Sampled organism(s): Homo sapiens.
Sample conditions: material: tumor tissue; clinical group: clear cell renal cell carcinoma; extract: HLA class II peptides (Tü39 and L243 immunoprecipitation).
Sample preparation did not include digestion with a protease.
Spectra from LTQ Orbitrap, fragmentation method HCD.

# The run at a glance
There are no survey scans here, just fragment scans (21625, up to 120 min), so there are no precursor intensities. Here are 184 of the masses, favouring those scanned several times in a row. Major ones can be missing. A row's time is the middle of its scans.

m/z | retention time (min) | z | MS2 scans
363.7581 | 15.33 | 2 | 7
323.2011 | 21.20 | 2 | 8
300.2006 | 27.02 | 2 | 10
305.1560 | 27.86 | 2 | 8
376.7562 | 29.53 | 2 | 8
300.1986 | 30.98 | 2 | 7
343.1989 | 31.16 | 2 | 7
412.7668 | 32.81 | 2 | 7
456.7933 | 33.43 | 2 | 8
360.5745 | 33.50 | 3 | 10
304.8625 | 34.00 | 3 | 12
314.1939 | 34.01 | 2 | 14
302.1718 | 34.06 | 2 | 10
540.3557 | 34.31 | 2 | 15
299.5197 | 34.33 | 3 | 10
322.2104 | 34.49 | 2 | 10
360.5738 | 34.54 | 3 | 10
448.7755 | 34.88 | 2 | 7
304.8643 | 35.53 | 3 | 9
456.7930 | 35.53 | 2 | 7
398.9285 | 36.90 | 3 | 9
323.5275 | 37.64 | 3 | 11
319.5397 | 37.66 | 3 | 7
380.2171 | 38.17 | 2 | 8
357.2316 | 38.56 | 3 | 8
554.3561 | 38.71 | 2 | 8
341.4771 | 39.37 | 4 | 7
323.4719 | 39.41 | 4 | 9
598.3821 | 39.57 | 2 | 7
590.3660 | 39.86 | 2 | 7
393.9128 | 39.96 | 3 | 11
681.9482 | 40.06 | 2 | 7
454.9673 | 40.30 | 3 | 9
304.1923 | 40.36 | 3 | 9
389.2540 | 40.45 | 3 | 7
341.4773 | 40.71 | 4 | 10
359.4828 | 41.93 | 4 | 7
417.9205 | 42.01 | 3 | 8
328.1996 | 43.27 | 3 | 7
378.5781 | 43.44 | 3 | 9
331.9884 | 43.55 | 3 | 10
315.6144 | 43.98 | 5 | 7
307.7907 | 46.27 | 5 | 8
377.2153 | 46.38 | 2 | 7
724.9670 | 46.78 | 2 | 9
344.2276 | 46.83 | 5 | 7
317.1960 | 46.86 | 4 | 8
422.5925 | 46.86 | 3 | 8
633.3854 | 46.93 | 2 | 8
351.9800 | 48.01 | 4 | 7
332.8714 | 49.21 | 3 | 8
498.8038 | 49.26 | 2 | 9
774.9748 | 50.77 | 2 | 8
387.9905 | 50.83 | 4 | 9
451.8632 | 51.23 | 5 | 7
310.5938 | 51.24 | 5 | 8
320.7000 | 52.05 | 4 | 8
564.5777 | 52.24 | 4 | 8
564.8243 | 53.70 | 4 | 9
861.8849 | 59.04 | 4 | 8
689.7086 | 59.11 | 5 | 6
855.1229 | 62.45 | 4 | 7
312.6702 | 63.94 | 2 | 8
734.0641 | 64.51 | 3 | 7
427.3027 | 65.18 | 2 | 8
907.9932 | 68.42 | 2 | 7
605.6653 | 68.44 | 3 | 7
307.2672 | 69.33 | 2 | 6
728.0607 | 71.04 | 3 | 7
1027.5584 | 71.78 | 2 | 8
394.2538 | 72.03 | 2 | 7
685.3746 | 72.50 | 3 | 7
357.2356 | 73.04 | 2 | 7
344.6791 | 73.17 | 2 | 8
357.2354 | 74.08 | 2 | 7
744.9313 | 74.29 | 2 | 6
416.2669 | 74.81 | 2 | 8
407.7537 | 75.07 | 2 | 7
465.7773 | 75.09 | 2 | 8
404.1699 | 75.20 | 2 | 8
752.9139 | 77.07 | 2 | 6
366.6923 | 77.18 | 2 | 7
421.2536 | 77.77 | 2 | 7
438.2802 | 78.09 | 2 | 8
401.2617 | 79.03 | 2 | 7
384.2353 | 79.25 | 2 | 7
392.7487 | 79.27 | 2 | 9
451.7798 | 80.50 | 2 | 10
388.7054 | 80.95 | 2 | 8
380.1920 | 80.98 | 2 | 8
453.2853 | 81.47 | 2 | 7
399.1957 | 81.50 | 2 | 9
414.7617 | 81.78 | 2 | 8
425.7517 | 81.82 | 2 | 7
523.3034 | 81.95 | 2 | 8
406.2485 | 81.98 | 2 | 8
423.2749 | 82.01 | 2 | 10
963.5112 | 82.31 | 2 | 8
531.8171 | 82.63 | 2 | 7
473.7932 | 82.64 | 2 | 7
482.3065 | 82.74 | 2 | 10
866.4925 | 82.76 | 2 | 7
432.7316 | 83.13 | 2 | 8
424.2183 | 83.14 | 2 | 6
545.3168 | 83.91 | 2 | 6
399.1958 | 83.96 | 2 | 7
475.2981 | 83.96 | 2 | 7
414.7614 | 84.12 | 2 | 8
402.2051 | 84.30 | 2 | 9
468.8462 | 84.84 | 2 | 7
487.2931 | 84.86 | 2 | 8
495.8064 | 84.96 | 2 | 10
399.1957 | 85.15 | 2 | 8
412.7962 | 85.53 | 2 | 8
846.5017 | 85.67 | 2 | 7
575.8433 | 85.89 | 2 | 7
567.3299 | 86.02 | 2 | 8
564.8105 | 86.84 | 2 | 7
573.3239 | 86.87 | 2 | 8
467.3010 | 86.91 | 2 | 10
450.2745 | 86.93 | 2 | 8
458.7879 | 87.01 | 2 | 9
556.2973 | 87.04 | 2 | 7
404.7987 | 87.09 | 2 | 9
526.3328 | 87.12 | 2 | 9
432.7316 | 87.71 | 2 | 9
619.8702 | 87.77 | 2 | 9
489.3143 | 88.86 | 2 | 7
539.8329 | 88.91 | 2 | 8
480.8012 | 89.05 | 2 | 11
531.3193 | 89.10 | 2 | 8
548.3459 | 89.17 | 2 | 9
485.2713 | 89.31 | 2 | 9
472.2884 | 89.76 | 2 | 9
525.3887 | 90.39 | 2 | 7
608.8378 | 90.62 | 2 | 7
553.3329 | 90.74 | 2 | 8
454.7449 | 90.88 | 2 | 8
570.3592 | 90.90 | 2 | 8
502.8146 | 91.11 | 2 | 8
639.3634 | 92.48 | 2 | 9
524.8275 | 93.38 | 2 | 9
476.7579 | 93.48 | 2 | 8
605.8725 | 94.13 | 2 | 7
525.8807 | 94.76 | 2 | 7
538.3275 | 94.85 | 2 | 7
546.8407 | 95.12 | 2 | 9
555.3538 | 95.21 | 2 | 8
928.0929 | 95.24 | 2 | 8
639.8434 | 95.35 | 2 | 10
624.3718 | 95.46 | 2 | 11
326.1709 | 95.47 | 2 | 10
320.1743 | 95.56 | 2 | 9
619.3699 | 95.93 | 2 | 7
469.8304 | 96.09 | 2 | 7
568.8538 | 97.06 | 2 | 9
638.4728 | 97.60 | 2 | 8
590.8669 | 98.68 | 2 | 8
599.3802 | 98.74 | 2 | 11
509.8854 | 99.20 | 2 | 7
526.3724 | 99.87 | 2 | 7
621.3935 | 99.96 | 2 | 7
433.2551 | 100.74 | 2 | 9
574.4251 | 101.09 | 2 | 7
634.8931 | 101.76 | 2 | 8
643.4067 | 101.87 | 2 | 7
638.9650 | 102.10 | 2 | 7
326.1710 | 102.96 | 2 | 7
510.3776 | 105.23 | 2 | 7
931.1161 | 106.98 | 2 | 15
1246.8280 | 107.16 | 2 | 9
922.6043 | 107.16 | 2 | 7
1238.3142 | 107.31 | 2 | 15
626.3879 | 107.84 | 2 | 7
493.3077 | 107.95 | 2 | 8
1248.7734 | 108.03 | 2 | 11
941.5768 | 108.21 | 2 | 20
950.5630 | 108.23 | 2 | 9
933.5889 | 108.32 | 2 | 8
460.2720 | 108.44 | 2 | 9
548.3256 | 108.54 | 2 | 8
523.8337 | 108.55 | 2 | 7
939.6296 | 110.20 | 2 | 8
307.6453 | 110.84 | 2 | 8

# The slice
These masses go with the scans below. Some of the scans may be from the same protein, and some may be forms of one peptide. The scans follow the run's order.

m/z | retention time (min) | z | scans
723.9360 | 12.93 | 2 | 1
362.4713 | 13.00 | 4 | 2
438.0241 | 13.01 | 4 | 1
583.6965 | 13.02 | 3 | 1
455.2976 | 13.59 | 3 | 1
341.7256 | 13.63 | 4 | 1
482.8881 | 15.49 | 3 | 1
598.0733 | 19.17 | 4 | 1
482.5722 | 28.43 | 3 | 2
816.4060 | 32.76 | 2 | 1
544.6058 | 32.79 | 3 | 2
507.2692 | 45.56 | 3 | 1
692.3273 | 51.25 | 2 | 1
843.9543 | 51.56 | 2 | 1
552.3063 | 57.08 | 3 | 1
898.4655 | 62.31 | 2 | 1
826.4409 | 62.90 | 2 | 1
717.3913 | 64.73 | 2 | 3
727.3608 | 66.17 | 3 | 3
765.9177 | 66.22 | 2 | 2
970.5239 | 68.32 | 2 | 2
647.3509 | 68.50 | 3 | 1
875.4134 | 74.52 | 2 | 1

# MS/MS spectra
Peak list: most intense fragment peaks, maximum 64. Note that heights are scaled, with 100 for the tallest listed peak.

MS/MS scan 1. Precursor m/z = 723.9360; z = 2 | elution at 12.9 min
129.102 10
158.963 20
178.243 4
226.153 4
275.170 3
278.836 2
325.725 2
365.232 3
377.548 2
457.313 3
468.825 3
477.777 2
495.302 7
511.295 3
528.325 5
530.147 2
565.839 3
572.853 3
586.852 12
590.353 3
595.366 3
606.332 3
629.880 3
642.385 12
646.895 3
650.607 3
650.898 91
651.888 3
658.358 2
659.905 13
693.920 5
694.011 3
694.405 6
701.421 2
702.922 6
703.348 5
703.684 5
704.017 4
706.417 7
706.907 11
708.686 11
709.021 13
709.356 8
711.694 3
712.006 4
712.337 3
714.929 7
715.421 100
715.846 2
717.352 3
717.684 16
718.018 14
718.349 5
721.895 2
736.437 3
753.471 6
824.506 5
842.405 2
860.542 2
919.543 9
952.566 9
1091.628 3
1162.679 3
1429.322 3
Interpretation: PGLARQAPKPRKQ
Chance of being right: 99%
Protein: Dermcidin (DCD, P81605), a common contaminant
Fragment ions: prec-NH3++ (715.421), b12++ (650.898), b12-NH3++ (642.385), b11++ (586.852), y8+ (952.566), b9+ (919.543), prec-H2O++ (714.929), b5+ (495.302), y6+ (753.471), y7+ (824.506), y4+ (528.325), internal-PK (226.153), y10++ (590.353), b6-NH3+ (606.332), y4-NH3+ (511.295), y10-NH3+ (1162.679), y2+ (275.170), y11++ (646.895), y6-NH3+ (736.437)

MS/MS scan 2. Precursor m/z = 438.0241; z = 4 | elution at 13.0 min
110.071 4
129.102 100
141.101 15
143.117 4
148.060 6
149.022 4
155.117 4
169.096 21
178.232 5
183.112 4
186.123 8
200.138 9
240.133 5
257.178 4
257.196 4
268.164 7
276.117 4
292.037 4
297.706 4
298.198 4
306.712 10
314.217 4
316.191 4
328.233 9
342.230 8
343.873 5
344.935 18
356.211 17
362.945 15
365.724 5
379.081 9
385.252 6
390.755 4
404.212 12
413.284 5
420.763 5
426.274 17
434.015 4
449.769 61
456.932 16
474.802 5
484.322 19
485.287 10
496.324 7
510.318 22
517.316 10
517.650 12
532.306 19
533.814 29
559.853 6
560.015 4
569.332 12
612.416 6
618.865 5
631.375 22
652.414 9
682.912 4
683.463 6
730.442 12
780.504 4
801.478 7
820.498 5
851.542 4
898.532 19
Interpretation: AKGKKVAPAPAVVKKQE
Chance of being right: 99%
Protein: Large ribosomal subunit protein eL8 (RPL7A, P62424)
Fragment ions: y8++ (449.769), y10++ (533.814), y5+ (631.375), b11++ (510.318), internal-AP (169.096), y8+ (898.532), y4+ (532.306), internal-VKKQ (484.322), y10+++ (356.211), b9++ (426.274), internal-AP-CO (141.101), y3+ (404.212), y15+++ M+1 (517.650), y6+ (730.442), y11++ (569.332), y9++ (485.287), y15+++ (517.316), b6++ (306.712), b2+ (200.138), b7++ (342.230), internal-KG (186.123), internal-VAP (268.164), y7+ (801.478), b5-NH3+ (496.324), b4+ (385.252), b12++ (559.853), b6+ (612.416), y1+ (148.060), b3-NH3+ (240.133), y12++ (618.865), b10++ (474.802), internal-GKKV (413.284), y6++ (365.724), y13++ (682.912), b8++ (390.755), internal-KK (257.196), y16+++ (560.015), b2-NH3+ (183.112), internal-KGK (314.217), y5++ (316.191), b8+ (780.504), b9+ (851.542), b6-H2O++ (297.706), b5++ (257.178), y2+ (276.117), b6-NH3++ (298.198)

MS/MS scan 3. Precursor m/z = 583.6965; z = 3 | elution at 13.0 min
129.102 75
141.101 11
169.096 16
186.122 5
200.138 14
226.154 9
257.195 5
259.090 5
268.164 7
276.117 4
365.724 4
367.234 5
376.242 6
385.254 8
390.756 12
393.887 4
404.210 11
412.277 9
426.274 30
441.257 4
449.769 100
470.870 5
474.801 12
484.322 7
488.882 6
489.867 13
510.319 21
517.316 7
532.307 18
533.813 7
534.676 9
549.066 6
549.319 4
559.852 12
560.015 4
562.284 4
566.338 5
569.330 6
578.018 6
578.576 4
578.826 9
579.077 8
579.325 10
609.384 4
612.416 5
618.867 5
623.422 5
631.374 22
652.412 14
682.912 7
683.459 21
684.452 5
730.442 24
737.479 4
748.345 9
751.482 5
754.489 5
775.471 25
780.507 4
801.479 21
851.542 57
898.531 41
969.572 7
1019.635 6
The same neutral mass as scan 2, at another charge and at about the same time. Shared peaks include that scan's y8+, y8++, y10++, y11++, y12++, y13++, y15+++ and y16+++.
Interpretation: AKGKKVAPAPAVVKKQE
Chance of being right: 99%
Protein: Large ribosomal subunit protein eL8 (RPL7A, P62424)
Fragment ions: y8++ (449.769), b9+ (851.542), y8+ (898.531), b9++ (426.274), y15++ (775.471), y6+ (730.442), y5+ (631.374), b7+ (683.459), y7+ (801.479), b11++ (510.319), y4+ (532.307), internal-AP (169.096), b2+ (200.138), b10++ (474.801), b12++ (559.852), b8++ (390.756), y3+ (404.210), internal-AP-CO (141.101), b4+ (385.254), internal-VAP (268.164), y10++ (533.813), internal-VKKQ (484.322), y13++ (682.912), y9+ (969.572), y15+++ (517.316), prec-NH3+++ (578.018), y11++ (569.330), b11+ (1019.635), internal-KK (257.195), b6+ (612.416), y2-NH3+ (259.090), b7+ M+1 (684.452), internal-PAVV (367.234), internal-PAVVKK (623.422), y12++ (618.867), internal-KG (186.122), b13++ (609.384), y2+ (276.117), b8+ (780.507), y8-NH3++ (441.257), b15++ (737.479), y16+++ (560.015), y6++ (365.724)

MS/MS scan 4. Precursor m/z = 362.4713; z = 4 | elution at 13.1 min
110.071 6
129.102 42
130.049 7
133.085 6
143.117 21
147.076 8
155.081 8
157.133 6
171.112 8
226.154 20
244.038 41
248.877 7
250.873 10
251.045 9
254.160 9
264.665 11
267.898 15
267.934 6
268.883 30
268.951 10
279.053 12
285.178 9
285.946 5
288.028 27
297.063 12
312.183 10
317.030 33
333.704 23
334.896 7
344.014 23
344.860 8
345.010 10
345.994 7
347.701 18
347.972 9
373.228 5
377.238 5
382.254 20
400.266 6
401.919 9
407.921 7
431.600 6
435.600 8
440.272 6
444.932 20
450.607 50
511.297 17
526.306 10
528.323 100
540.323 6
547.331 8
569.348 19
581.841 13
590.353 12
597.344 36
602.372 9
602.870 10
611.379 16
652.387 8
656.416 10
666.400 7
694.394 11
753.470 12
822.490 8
Same neutral mass as scan 1, in a different charge state and at about the same time. Shared peaks include that scan's y4+, y6+ and y10++.
Interpretation: PGLARQAPKPRKQ
Chance of being right: 99%
Protein: Dermcidin (DCD, P81605), a common contaminant
Fragment ions: y4+ (528.323), y12+++ (450.607), internal-KPR (382.254), b7++ (347.701), y4-NH3+ (511.297), y10-NH3++ (581.841), y10++ (590.353), y6+ (753.470), y4++ (264.665), b7+ (694.394), b6++ (312.183), y5+ (656.416), b2+ (155.081), y1+ (147.076), a7+ (666.400), y1-NH3+ (130.049), y11+++ (431.600), y6++ (377.238)

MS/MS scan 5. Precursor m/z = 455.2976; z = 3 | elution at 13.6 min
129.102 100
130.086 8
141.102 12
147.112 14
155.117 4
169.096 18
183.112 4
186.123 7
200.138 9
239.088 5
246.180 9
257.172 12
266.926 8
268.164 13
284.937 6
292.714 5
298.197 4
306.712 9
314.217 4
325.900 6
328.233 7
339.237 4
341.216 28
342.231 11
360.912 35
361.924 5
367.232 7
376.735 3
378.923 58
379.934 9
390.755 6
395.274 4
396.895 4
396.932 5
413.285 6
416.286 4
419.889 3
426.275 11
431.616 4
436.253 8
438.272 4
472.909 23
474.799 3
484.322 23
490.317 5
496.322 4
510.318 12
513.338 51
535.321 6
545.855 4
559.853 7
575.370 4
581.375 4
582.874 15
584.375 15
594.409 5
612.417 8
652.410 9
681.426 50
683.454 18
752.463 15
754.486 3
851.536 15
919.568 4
Relative to scan 2, the neutral mass is about 385.20 Da lighter. The peaks in common include scan 2's b6++, b7++, b8++, b9+, b9++, b10++, b11++ and b12++. Moved by the same mass, divided by the ion's charge: that scan's y4+ to 147.112 (y1+ here), y5+ to 246.180 (y2+ here), y7+ to 416.286 (y4+ here), y10++ to 341.216 (y7++ here), y11++ to 376.735 (y8++ here).
Interpretation: AKGKKVAPAPAVVK
Chance of being right: 99%
Protein: Large ribosomal subunit protein eL8 (RPL7A, P62424)
Fragment ions: y1-H2O+ (129.102), y7+ (681.426), y7++ (341.216), b7+ (683.454), internal-AP (169.096), b9+ (851.536), y8+ (752.463), y6+ (584.375), y12++ (582.874), y1+ (147.112), internal-VAP (268.164), internal-AP-CO (141.102), b11++ (510.318), b7++ (342.231), b9++ (426.275), y2+ (246.180), b2+ (200.138), b6++ (306.712), y1-NH3+ (130.086), b6+ (612.417), internal-PAPAV (436.253), internal-PAVV (367.232), b12++ (559.853), internal-KG (186.123), b8++ (390.755), internal-PAPAVV (535.321), internal-GKKV (413.285), b6-H2O+ (594.409), y10++ (490.317), internal-KGK (314.217), b5-NH3+ (496.322), b2-NH3+ (183.112), y13+++ (431.616), b6-NH3++ (298.197), y4+ (416.286), y11-NH3++ (545.855), y8++ (376.735), b10++ (474.799)

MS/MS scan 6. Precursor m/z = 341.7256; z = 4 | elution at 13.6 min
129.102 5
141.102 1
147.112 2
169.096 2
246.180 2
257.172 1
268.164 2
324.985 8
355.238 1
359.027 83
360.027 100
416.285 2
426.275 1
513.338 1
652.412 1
Same neutral mass as scan 5, in a different charge state and at about the same time. Shared peaks include that scan's b9++, y1+, y2+ and y4+.
Interpretation: AKGKKVAPAPAVVK
Chance of being right: 90%
Protein: Large ribosomal subunit protein eL8 (RPL7A, P62424)
Fragment ions: y1-H2O+ (129.102), y2+ (246.180), y1+ (147.112), y4+ (416.285), b9++ (426.275)

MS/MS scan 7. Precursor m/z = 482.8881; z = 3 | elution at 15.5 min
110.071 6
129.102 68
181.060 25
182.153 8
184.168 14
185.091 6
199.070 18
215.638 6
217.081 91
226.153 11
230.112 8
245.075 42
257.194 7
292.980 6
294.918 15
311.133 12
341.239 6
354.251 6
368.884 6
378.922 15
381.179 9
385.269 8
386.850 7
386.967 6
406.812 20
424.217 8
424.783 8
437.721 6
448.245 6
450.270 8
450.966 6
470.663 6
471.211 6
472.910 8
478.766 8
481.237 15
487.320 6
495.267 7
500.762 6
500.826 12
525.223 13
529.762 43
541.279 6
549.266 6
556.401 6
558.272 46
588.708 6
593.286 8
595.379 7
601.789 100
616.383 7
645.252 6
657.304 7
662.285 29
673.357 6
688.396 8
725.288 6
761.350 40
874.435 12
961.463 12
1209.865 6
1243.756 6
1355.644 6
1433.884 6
Interpretation: TDDGPSLGAQDQRS
Chance of being right: 90%
Protein: Ciliary microtubule inner protein 4 (CIMIP4, O43247)
Fragment ions: b2+ (217.081), y11++ (558.272), y10++ (529.762), y7+ (761.350), b2-H2O+ (199.070), y9++ (481.237), y9+ (961.463), y8+ (874.435), y7++ (381.179), y8++ (437.721), y11-H2O++ (549.266)

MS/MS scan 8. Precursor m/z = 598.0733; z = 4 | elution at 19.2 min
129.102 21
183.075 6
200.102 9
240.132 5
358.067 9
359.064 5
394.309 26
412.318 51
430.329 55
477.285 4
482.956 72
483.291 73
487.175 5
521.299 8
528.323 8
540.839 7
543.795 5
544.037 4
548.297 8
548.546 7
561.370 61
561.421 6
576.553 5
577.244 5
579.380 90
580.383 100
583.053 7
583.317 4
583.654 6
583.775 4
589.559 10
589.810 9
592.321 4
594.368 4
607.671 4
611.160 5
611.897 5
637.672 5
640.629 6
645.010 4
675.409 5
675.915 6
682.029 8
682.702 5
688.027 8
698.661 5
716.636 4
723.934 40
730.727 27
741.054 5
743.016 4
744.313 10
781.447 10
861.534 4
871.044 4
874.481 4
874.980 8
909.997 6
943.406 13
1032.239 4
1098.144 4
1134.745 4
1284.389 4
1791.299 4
Interpretation: AQKENAGEDPGLARQAPKPRKQ
Chance of being right: 90%
Protein: Dermcidin (DCD, P81605), a common contaminant
Fragment ions: y13+++ M+1 (483.291), y13+++ (482.956), y13++ (723.934), y20+++ (730.727), b9+ (943.406), y14++ (781.447), b2+ (200.102), y4+ (528.323), y16++ M+1 (874.980), y14+++ (521.299), y20++++ (548.297), y19+++ (688.027), y20++++ M+1 (548.546), y12++ M+1 (675.915), y17++ (909.997), y16+++ M+1 (583.654), b2-NH3+ (183.075), y12++ (675.409), y18+++ (645.010), y16++ (874.481), y16+++ (583.317)

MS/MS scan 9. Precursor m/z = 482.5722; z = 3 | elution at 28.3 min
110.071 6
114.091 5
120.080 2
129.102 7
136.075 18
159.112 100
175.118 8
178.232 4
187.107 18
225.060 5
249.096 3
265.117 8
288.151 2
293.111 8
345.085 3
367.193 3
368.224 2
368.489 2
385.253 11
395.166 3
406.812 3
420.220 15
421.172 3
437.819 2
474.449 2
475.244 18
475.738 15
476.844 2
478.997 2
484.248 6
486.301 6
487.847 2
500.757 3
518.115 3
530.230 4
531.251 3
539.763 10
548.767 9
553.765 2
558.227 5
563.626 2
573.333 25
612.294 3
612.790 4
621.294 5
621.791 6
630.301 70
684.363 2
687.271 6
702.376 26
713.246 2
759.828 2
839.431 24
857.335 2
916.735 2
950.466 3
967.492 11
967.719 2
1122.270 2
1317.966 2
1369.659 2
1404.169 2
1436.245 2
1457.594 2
Interpretation: SVYEQHESTPLR
Chance of being right: 99%
Protein: Fibronectin (FN1, P02751)
Fragment ions: a2+ (159.112), y10++ (630.301), y6+ (702.376), y5+ (573.333), y7+ (839.431), immonium Y (136.075), b2+ (187.107), y8-H2O++ (475.244), y8-NH3++ (475.738), y7++ (420.220), y3+ (385.253), y8+ (967.492), y9-H2O++ (539.763), y9++ (548.767), internal-YE (293.111), y1+ (175.118), internal-YE-CO (265.117), y8++ (484.248), y10-NH3++ (621.791), y4+ (486.301), immonium H (110.071), y10-H2O++ (621.294), internal-YEQH (558.227), internal-YEQ (421.172), y8-NH3+ (950.466), internal-EQH (395.166), y3-NH3+ (368.224), y6-H2O+ (684.363)

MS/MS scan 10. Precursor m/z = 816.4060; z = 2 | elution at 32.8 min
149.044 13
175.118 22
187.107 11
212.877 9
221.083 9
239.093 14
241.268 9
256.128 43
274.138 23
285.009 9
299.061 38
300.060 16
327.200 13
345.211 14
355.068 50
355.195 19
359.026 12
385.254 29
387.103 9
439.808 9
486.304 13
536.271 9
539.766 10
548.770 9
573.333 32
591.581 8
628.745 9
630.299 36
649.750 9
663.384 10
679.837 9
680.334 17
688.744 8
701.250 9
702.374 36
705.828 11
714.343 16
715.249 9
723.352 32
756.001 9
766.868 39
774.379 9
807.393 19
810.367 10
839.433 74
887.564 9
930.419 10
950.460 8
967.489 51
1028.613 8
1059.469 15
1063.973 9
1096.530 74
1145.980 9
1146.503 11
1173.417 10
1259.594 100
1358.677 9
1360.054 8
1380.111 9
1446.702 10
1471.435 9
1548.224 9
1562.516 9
Against scan 9, the neutral mass is about 186.10 Da heavier. The peaks in common include that scan's y3+, y4+, y5+, y6+, y7+, y8+, y9++ and y10++.
Interpretation: VSSVYEQHESTPLR
Chance of being right: 99%
Protein: Fibronectin (FN1, P02751)
Fragment ions: y10+ (1259.594), y9+ (1096.530), y7+ (839.433), y8+ (967.489), b3-H2O+ (256.128), y13++ (766.868), y6+ (702.374), y10++ (630.299), y5+ (573.333), y12++ (723.352), y3+ (385.254), b3+ (274.138), y1+ (175.118), b4-H2O+ (355.195), prec-H2O++ (807.393), y12-H2O++ (714.343), b9+ (1059.469), y4+ (486.304), b10+ (1146.503), b2+ (187.107), y9-H2O++ (539.766), b8+ (930.419), b5+ (536.271), y11++ (679.837), y9++ (548.770), y11+ (1358.677), y8-NH3+ (950.460)

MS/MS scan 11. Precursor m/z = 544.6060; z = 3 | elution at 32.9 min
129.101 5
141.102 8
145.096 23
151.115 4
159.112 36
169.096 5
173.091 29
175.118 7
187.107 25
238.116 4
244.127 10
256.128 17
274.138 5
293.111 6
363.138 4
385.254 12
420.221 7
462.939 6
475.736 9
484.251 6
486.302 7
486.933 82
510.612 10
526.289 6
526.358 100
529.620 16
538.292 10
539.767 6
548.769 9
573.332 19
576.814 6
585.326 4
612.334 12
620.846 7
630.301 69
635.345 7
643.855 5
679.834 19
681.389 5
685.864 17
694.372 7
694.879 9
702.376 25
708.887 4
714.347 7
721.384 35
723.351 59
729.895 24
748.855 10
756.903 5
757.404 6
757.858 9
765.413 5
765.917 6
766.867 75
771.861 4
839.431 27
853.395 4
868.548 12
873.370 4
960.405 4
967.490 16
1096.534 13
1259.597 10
The same neutral mass as scan 10, in a different charge state and at about the same time. The peaks in common include that scan's y8+, y9+, y9++, y10+, y10++, y11++, y12++ and y13++.
Interpretation: VSSVYEQHESTPLR
Chance of being right: 99%
Protein: Fibronectin (FN1, P02751)
Fragment ions: y13++ (766.867), y10++ (630.301), y12++ (723.351), a2+ (159.112), y7+ (839.431), b2+ (187.107), y6+ (702.376), y11++ (679.834), y5+ (573.332), b3-H2O+ (256.128), y8+ (967.490), y9+ (1096.534), y3+ (385.254), y10+ (1259.597), y13-H2O++ (757.858), y9++ (548.769), y8-NH3++ (475.736), y4+ (486.302), y1+ (175.118), y12-H2O++ (714.347), y7++ (420.221), internal-YE (293.111), y9-H2O++ (539.767), y8++ (484.251), b3+ (274.138), b2-H2O+ (169.096)

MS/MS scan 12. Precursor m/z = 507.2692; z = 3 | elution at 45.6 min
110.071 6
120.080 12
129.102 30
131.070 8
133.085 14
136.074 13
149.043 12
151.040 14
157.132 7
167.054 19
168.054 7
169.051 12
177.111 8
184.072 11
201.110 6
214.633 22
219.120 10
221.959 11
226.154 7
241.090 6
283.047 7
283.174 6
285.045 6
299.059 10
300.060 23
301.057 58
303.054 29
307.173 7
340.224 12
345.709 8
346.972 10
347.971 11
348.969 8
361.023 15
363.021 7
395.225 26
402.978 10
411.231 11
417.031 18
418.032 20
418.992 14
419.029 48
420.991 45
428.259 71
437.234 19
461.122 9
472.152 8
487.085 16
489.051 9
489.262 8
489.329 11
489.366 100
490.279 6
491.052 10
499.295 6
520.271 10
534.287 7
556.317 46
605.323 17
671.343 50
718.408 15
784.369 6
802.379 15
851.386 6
Interpretation: IAKYEIMDGAPVRG
Chance of being right: 90%
Protein: Vacuolar protein sorting-associated protein 26B (VPS26B, Q4G0F5)
Fragment ions: y4+ (428.259), y7+ (671.343), y6+ (556.317), y4++ (214.633), b5+ (605.323), b6+ (718.408), y8+ (802.379), immonium Y (136.074), y4-NH3+ (411.231), internal-KYEI (534.287), a2+ (157.132), y5+ (499.295), y8-H2O+ (784.369)

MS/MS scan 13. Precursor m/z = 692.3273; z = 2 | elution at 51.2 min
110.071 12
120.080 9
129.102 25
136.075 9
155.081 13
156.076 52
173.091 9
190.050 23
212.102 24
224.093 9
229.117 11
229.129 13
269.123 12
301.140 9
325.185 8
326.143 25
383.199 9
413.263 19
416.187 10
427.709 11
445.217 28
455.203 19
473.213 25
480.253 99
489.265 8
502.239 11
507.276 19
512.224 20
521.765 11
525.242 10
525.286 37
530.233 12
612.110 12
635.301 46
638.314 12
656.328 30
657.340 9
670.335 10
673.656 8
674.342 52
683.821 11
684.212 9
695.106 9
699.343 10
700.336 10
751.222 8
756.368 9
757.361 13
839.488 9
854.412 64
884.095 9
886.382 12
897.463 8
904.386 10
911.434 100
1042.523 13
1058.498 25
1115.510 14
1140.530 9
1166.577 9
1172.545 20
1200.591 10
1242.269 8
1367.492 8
Interpretation: GGPGGFGPGGYPGGIH
Chance of being right: 99%
Protein: Keratin, type II cytoskeletal 2 epidermal (KRT2, P35908) (or a close relative), a common contaminant
Fragment ions: y10+ (911.434), y5+ (480.253), y9+ (854.412), y1+ (156.076), y14++ (635.301), a6+ (445.217), b5+ (326.143), b6+ (473.213), b3+ (212.102), b7-H2O+ (512.224), y13+ (1172.545), b6-H2O+ (455.203), internal-GP (155.081), y8+ (757.361), b7+ (530.233), b11-H2O+ (886.382), b4+ (269.123), immonium H (110.071), a7+ (502.239), y9++ (427.709), internal-PGGFG (416.187), y7+ (700.336), b11+ (904.386), immonium F (120.080), immonium Y (136.075), y4+ (383.199), internal-PGGI (325.185)

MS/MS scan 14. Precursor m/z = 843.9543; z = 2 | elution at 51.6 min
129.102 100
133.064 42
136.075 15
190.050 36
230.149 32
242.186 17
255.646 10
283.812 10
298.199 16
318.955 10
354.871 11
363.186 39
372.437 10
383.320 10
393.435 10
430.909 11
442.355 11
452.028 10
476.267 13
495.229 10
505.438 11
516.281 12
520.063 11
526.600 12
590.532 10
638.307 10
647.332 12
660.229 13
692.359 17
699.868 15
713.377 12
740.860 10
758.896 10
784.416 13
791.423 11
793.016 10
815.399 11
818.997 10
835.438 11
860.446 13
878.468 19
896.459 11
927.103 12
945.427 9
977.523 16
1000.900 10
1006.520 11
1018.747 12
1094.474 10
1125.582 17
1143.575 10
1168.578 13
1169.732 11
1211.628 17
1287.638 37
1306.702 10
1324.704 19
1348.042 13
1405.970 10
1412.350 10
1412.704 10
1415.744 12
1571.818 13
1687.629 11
Interpretation: VATKYEVSVYALKDT
Chance of being right: 99%
Protein: Fibronectin (FN1, P02751)
Fragment ions: y3+ (363.186), y11+ (1287.638), b8+ (878.468), b12+ (1324.704), b11+ (1211.628), b6+ (692.359), b9+ (977.523), immonium Y (136.075), y12-NH3++ (699.868), y4+ (476.267), b8-H2O+ (860.446), b14++ (784.416), y12+ (1415.744), y8+ (896.459), prec-NH3++ (835.438), b7+ (791.423), y13++ (758.896), b12-H2O+ (1306.702)

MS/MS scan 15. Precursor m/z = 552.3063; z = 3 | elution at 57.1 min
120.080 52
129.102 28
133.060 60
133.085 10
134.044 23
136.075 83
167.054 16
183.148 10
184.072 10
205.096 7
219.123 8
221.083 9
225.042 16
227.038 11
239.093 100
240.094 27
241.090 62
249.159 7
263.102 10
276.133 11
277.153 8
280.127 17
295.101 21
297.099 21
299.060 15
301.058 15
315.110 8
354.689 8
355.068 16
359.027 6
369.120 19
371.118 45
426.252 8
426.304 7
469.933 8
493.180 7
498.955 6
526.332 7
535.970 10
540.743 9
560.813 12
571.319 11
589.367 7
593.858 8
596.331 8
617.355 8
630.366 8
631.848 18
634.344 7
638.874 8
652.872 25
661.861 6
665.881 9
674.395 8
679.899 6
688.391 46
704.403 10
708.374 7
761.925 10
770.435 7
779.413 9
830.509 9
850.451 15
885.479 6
Interpretation: DTRVVHAAKAALAAFN
Chance of being right: 99%
Protein: Alpha-2-HS-glycoprotein (AHSG, P02765)
Fragment ions: y1+ (133.060), immonium F (120.080), b14++ (688.391), b13++ (652.872), y2+ (280.127), b8+ (850.451), b11++ (560.813), b5+ (571.319), y2-NH3+ (263.102), b15++ (761.925), b7+ (779.413), b6++ (354.689), b5-H2O++ (277.153), b12++ (617.355), y15++ (770.435), b6+ (708.374)

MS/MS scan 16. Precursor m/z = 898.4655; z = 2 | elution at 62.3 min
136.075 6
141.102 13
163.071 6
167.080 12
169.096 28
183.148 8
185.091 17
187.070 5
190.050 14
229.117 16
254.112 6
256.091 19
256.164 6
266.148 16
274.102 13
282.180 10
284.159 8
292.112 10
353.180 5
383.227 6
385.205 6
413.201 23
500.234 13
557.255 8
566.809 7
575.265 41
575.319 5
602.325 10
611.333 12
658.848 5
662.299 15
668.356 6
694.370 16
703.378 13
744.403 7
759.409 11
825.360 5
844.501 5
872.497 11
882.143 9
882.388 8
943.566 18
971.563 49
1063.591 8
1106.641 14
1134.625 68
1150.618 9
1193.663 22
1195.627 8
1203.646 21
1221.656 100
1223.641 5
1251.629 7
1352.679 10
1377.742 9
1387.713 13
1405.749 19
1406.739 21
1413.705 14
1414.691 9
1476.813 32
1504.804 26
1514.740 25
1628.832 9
Interpretation: APITGYRIVYSPSVEGS
Chance of being right: 99%
Protein: Fibronectin (FN1, P02751)
Fragment ions: b11+ (1221.656), b10+ (1134.625), b9+ (971.563), y6+ (575.265), a14+ (1476.813), b2+ (169.096), b14+ (1504.804), y14+ (1514.740), internal-PSVE (413.201), a11+ (1193.663), b13+ M+1 (1406.739), b11-H2O+ (1203.646), b13+ (1405.749), a9+ (943.566), internal-SP (185.091), internal-VE (229.117), internal-PSV-H2O (266.148), b13-H2O++ (694.370), y7+ (662.299), y13+ (1413.705), a10+ (1106.641), y3-H2O+ (274.102), b13++ (703.378), a2+ (141.102), internal-SP-H2O (167.080), b11++ (611.333), b7+ (759.409), b8+ (872.497), y3+ (292.112), b3+ (282.180), b11-H2O++ (602.325), y13+ M+1 (1414.691), a13+ (1377.742), internal-PSV (284.159), y6-H2O+ (557.255), b14-NH3++ (744.403), y2+ (163.071), b4+ (383.227), immonium Y (136.075), a8+ (844.501), internal-EG (187.070), y8+ (825.360)

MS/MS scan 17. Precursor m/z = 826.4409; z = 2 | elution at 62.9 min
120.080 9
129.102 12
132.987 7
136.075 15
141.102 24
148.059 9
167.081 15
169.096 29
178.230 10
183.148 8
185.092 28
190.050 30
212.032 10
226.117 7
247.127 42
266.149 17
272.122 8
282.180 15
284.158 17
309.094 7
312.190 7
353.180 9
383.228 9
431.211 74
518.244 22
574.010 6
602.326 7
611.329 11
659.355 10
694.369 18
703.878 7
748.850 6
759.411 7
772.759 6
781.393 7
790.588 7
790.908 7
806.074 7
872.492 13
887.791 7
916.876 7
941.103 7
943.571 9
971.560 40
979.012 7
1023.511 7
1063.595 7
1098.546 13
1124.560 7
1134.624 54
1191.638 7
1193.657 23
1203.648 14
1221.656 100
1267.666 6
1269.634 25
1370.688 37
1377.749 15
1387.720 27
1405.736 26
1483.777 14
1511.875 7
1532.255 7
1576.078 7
Compared with scan 16, this peptide measures about 144.05 Da lighter. Shared peaks include scan 16's b4+, b7+, b8+, b9+, b10+, b11+, b11++ and b13+. Shifted by that mass: scan 16's y3+ to 148.059 (y1+ here), y6+ to 431.211 (y4+ here), y7+ to 518.244 (y5+ here), y13+ to 1269.634 (y11+ here), y14+ to 1370.688 (y12+ here).
Interpretation: APITGYRIVYSPSVE
Chance of being right: 99%
Protein: Fibronectin (FN1, P02751)
Fragment ions: b11+ (1221.656), y4+ (431.211), b10+ (1134.624), y2+ (247.127), b9+ (971.560), y12+ (1370.688), b2+ (169.096), internal-SP (185.092), b13-H2O+ (1387.720), b13+ (1405.736), y11+ (1269.634), a2+ (141.102), a11+ (1193.657), y5+ (518.244), b13-H2O++ (694.369), internal-PSV (284.158), internal-PSV-H2O (266.149), b3+ (282.180), immonium Y (136.075), internal-SP-H2O (167.081), a13+ (1377.749), b11-H2O+ (1203.648), y13+ (1483.777), b8+ (872.492), b11++ (611.329), b4+ (383.228), y1+ (148.059), a9+ (943.571), internal-SPS (272.122), b7+ (759.411), internal-PIT (312.190), b11-H2O++ (602.326), y14++ (790.908)

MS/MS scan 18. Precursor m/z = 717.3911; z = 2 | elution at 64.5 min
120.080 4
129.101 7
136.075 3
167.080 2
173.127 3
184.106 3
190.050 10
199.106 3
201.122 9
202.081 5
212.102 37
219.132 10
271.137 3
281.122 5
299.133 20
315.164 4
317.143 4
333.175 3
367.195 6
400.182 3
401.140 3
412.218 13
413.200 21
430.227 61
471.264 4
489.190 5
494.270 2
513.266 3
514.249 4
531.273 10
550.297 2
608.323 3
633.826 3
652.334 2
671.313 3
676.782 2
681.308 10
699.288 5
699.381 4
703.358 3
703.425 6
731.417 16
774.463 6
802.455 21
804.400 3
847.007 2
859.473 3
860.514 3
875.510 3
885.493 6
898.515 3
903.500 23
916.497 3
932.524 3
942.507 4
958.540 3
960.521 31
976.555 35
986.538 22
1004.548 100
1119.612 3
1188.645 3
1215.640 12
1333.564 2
Interpretation: SNLRFLATTPNSL
Chance of being right: 99%
Protein: Fibronectin (FN1, P02751)
Fragment ions: b9+ (1004.548), y4+ (430.227), internal-PN (212.102), a9+ (976.555), b8+ (903.500), b9-H2O+ (986.538), b7+ (802.455), y4-NH3+ (413.200), internal-PNS (299.133), b6+ (731.417), y4-H2O+ (412.218), b11+ (1215.640), y5+ (531.273), y2+ (219.132), y2-H2O+ (201.122), a7+ (774.463), b8-H2O+ (885.493), a6+ (703.425), b2+ (202.081), internal-PNS-H2O (281.122), immonium F (120.080), b3+ (315.164), y5-NH3+ (514.249), b4+ (471.264), internal-TP (199.106), y10+ (1119.612), a8+ (875.510), y7+ (703.358), internal-PN-CO (184.106), y3+ (333.175), internal-TPNS (400.182), b11++ (608.323), y5-H2O+ (513.266)

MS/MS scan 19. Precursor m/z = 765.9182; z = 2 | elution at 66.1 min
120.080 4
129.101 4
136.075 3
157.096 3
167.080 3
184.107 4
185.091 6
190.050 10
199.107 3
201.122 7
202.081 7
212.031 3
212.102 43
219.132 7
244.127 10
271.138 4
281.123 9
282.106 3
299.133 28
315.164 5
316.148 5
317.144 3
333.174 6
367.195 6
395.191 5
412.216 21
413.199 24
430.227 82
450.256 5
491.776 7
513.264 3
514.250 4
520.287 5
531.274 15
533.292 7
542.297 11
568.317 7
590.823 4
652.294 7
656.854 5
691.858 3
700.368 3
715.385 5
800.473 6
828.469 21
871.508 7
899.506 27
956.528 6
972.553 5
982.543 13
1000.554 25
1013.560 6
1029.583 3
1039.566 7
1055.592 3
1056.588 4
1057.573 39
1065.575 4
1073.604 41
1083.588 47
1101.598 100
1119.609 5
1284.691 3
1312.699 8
Relative to scan 18, this peptide measures about 97.05 Da heavier. The peaks in common include scan 18's y2+, y3+, y4+, y5+ and y10+. Moved by the same mass: scan 18's b2+ to 299.133 (b3+ here), b3+ to 412.216 (b4+ here), b4+ to 568.317 (b5+ here), b6+ to 828.469 (b7+ here), b7+ to 899.506 (b8+ here).
Interpretation: PSNLRFLATTPNSL
Chance of being right: 99%
Protein: Fibronectin (FN1, P02751)
Fragment ions: b10+ (1101.598), y4+ (430.227), b10-H2O+ (1083.588), internal-PN (212.102), a10+ (1073.604), b3+ (299.133), b8+ (899.506), b9+ (1000.554), y4-NH3+ (413.199), b7+ (828.469), b4+ (412.216), y5+ (531.274), b9-H2O+ (982.543), b10-H2O++ (542.297), b3-H2O+ (281.123), b12+ (1312.699), internal-SN (202.081), y2+ (219.132), b5+ (568.317), y2-H2O+ (201.122), b9-H2O++ (491.776), a8+ (871.508), a7+ (800.473), y3+ (333.174), b2+ (185.091), a9+ (972.553), y3-H2O+ (315.164), y10+ (1119.609), b6+ (715.385), b8++ (450.256), y3-NH3+ (316.148), b4-NH3+ (395.191), b12++ (656.854), internal-PN-CO (184.107), y5-NH3+ (514.250), a3+ (271.138), b11-H2O++ (590.823), immonium F (120.080), b2-H2O+ (167.080), b13-NH3++ (691.858), y5-H2O+ (513.264), b13++ (700.368), internal-TP (199.107), b3-NH3+ (282.106), a12+ (1284.691), a2+ (157.096)

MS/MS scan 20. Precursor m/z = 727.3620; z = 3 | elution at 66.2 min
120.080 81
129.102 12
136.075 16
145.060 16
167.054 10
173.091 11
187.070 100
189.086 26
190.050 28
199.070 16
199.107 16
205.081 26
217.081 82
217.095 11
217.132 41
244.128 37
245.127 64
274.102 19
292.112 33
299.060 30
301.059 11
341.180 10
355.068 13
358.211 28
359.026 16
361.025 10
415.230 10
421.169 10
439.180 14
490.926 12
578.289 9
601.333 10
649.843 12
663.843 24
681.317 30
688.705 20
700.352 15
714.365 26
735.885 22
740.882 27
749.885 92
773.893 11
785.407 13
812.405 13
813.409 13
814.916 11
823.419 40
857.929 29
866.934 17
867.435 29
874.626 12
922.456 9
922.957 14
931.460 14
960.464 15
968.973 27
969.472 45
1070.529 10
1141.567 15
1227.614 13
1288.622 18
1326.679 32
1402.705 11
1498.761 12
Interpretation: SGVPFLGPYHKESAVTAFSEG
Chance of being right: 99%
Protein: Suppressor of tumorigenicity 14 protein (ST14, Q9Y5Y6)
Fragment ions: y2-H2O+ (187.070), immonium F (120.080), y18++ M+1 (969.472), b3+ (244.128), y3+ (292.112), internal-PFL (358.211), y18++ (968.973), y2+ (205.081), y3-H2O+ (274.102), b2+ (145.060), immonium Y (136.075), b13++ (700.352), y18-NH3++ (960.464), y4+ (439.180), b15++ (785.407), b4+ (341.180), internal-PFLG (415.230), b6+ (601.333), y4-H2O+ (421.169)

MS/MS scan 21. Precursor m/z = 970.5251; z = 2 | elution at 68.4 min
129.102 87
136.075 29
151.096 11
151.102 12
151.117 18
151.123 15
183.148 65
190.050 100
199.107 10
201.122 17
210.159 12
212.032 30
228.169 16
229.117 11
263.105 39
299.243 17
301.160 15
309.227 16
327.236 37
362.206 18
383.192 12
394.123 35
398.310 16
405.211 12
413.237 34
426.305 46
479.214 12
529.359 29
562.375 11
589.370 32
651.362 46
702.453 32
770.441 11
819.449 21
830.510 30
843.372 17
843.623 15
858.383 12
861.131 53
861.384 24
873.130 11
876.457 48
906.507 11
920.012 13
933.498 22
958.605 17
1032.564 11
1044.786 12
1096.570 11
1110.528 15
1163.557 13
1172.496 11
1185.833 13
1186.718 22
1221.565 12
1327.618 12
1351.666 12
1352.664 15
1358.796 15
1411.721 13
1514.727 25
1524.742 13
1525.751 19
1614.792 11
Interpretation: KVVVYLQKLDTAYDDLG
Chance of being right: 99%
Protein: Dipeptidyl peptidase 1 (CTSC, P53634)
Fragment ions: b15++ (876.457), b4+ (426.305), b3+ (327.236), internal-YDD (394.123), b6+ (702.453), b5+ (589.370), b7+ (830.510), immonium Y (136.075), y13+ (1514.727), b10+ (1186.718), internal-VVY (362.206), b8+ (958.605), a3+ (299.243), a4+ (398.310), b2+ (228.169), b3-H2O+ (309.227), y10+ (1110.528), b12+ (1358.796), y12+ M+1 (1352.664), y12+ (1351.666), b2-H2O+ (210.159), y11-NH3+ (1221.565), internal-YLQ (405.211)

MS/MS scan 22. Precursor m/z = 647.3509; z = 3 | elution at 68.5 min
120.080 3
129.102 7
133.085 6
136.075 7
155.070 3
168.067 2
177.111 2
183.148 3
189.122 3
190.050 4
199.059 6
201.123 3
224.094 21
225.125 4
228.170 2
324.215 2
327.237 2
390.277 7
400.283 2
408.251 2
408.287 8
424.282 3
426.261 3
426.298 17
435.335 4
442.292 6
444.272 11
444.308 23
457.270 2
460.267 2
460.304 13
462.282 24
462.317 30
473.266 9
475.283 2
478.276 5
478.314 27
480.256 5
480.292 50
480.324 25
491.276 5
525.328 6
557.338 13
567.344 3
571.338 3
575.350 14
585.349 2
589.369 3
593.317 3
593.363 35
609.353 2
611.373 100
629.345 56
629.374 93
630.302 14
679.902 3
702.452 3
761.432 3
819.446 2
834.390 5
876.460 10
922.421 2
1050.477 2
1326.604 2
Same neutral mass as scan 21, at another charge and at about the same time. Shared peaks include scan 21's b2+, b3+, b5+, b6+ and b15++.
Interpretation: KVVVYLQKLDTAYDDLG
Chance of being right: 90%
Protein: Dipeptidyl peptidase 1 (CTSC, P53634)
Fragment ions: b15++ (876.460), immonium Y (136.075), b6+ (702.452), y2+ (189.122), b13++ (761.432), b5+ (589.369), b12++ (679.902), b3+ (327.237), b2+ (228.170), b10-NH3++ (585.349)

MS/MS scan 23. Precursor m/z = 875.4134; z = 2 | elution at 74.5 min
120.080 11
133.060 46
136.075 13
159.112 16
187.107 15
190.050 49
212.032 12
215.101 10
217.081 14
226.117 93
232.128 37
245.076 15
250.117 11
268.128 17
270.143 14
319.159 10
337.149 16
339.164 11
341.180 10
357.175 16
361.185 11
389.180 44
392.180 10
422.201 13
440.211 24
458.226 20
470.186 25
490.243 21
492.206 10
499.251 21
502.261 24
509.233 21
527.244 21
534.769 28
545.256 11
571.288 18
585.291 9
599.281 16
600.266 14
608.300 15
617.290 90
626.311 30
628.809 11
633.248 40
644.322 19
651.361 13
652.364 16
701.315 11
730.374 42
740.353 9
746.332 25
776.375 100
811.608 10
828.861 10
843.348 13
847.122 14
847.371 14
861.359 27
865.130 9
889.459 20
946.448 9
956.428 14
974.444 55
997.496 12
Interpretation: DEPQYLDLPSTATSVN
Chance of being right: 99%
Protein: Fibronectin (FN1, P02751)
Fragment ions: y8+ (776.375), internal-PQYLD (617.290), b8+ (974.444), y1+ (133.060), internal-PQY (389.180), internal-PQYLDL (730.374), b5+ (633.248), y2+ (232.128), b7+ (861.359), b6+ (746.332), b4+ (470.186), internal-PQYL (502.261), y9+ (889.459), internal-PSTAT (458.226), internal-PSTA (357.175), b2+ (245.076), a2+ (217.081), b8-H2O+ (956.428), immonium Y (136.075), b7-H2O+ (843.348), internal-PSTATS (545.256), y2-NH3+ (215.101), y3+ (319.159), internal-YLD (392.180), a8+ (946.448)

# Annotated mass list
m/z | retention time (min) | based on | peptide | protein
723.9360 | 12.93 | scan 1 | PGLARQAPKPRKQ | DCD, a contaminant
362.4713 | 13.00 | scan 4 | PGLARQAPKPRKQ | DCD, a contaminant
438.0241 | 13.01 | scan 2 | AKGKKVAPAPAVVKKQE | RPL7A
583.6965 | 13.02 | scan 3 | AKGKKVAPAPAVVKKQE | RPL7A
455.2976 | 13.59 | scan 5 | AKGKKVAPAPAVVK | RPL7A
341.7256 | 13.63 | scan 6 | AKGKKVAPAPAVVK | RPL7A
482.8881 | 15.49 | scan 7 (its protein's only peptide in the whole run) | TDDGPSLGAQDQRS | CIMIP4 (rests on one peptide)
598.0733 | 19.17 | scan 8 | AQKENAGEDPGLARQAPKPRKQ | DCD, a contaminant
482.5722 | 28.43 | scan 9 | SVYEQHESTPLR | FN1
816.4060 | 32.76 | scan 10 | VSSVYEQHESTPLR | FN1
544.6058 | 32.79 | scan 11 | VSSVYEQHESTPLR | FN1
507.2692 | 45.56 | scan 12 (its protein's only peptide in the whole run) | IAKYEIMDGAPVRG | VPS26B (rests on one peptide)
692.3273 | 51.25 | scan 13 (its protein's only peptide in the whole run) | GGPGGFGPGGYPGGIH | KRT2 (or a close relative), a contaminant (rests on one peptide)
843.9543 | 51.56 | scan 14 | VATKYEVSVYALKDT | FN1
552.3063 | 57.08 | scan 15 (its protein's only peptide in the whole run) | DTRVVHAAKAALAAFN | AHSG (rests on one peptide)
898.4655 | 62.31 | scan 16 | APITGYRIVYSPSVEGS | FN1
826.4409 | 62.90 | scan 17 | APITGYRIVYSPSVE | FN1
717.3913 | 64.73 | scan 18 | SNLRFLATTPNSL | FN1
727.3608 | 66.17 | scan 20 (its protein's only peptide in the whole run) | SGVPFLGPYHKESAVTAFSEG | ST14 (rests on one peptide)
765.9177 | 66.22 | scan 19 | PSNLRFLATTPNSL | FN1
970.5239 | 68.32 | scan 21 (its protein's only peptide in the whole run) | KVVVYLQKLDTAYDDLG | CTSC (rests on one peptide)
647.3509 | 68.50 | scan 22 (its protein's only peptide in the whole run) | KVVVYLQKLDTAYDDLG | CTSC (rests on one peptide)
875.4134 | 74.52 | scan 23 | DEPQYLDLPSTATSVN | FN1

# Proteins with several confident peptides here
- Scans 1, 4 and 8: 2 peptides of Dermcidin (DCD, P81605), a common contaminant. These scans cover residues 40-61 of its 110 residues.
- Scans 2, 3, 5 and 6: 2 peptides of Large ribosomal subunit protein eL8 (RPL7A, P62424). These scans cover residues 7-23 of its 266 residues.
- Scans 9, 10, 11, 14, 16, 17, 18, 19 and 23: 8 peptides of Fibronectin (FN1, P02751). These scans cover residues 761-776, 836-852, 1429-1442, 1875-1889 and 1997-2010 of its 2477 residues.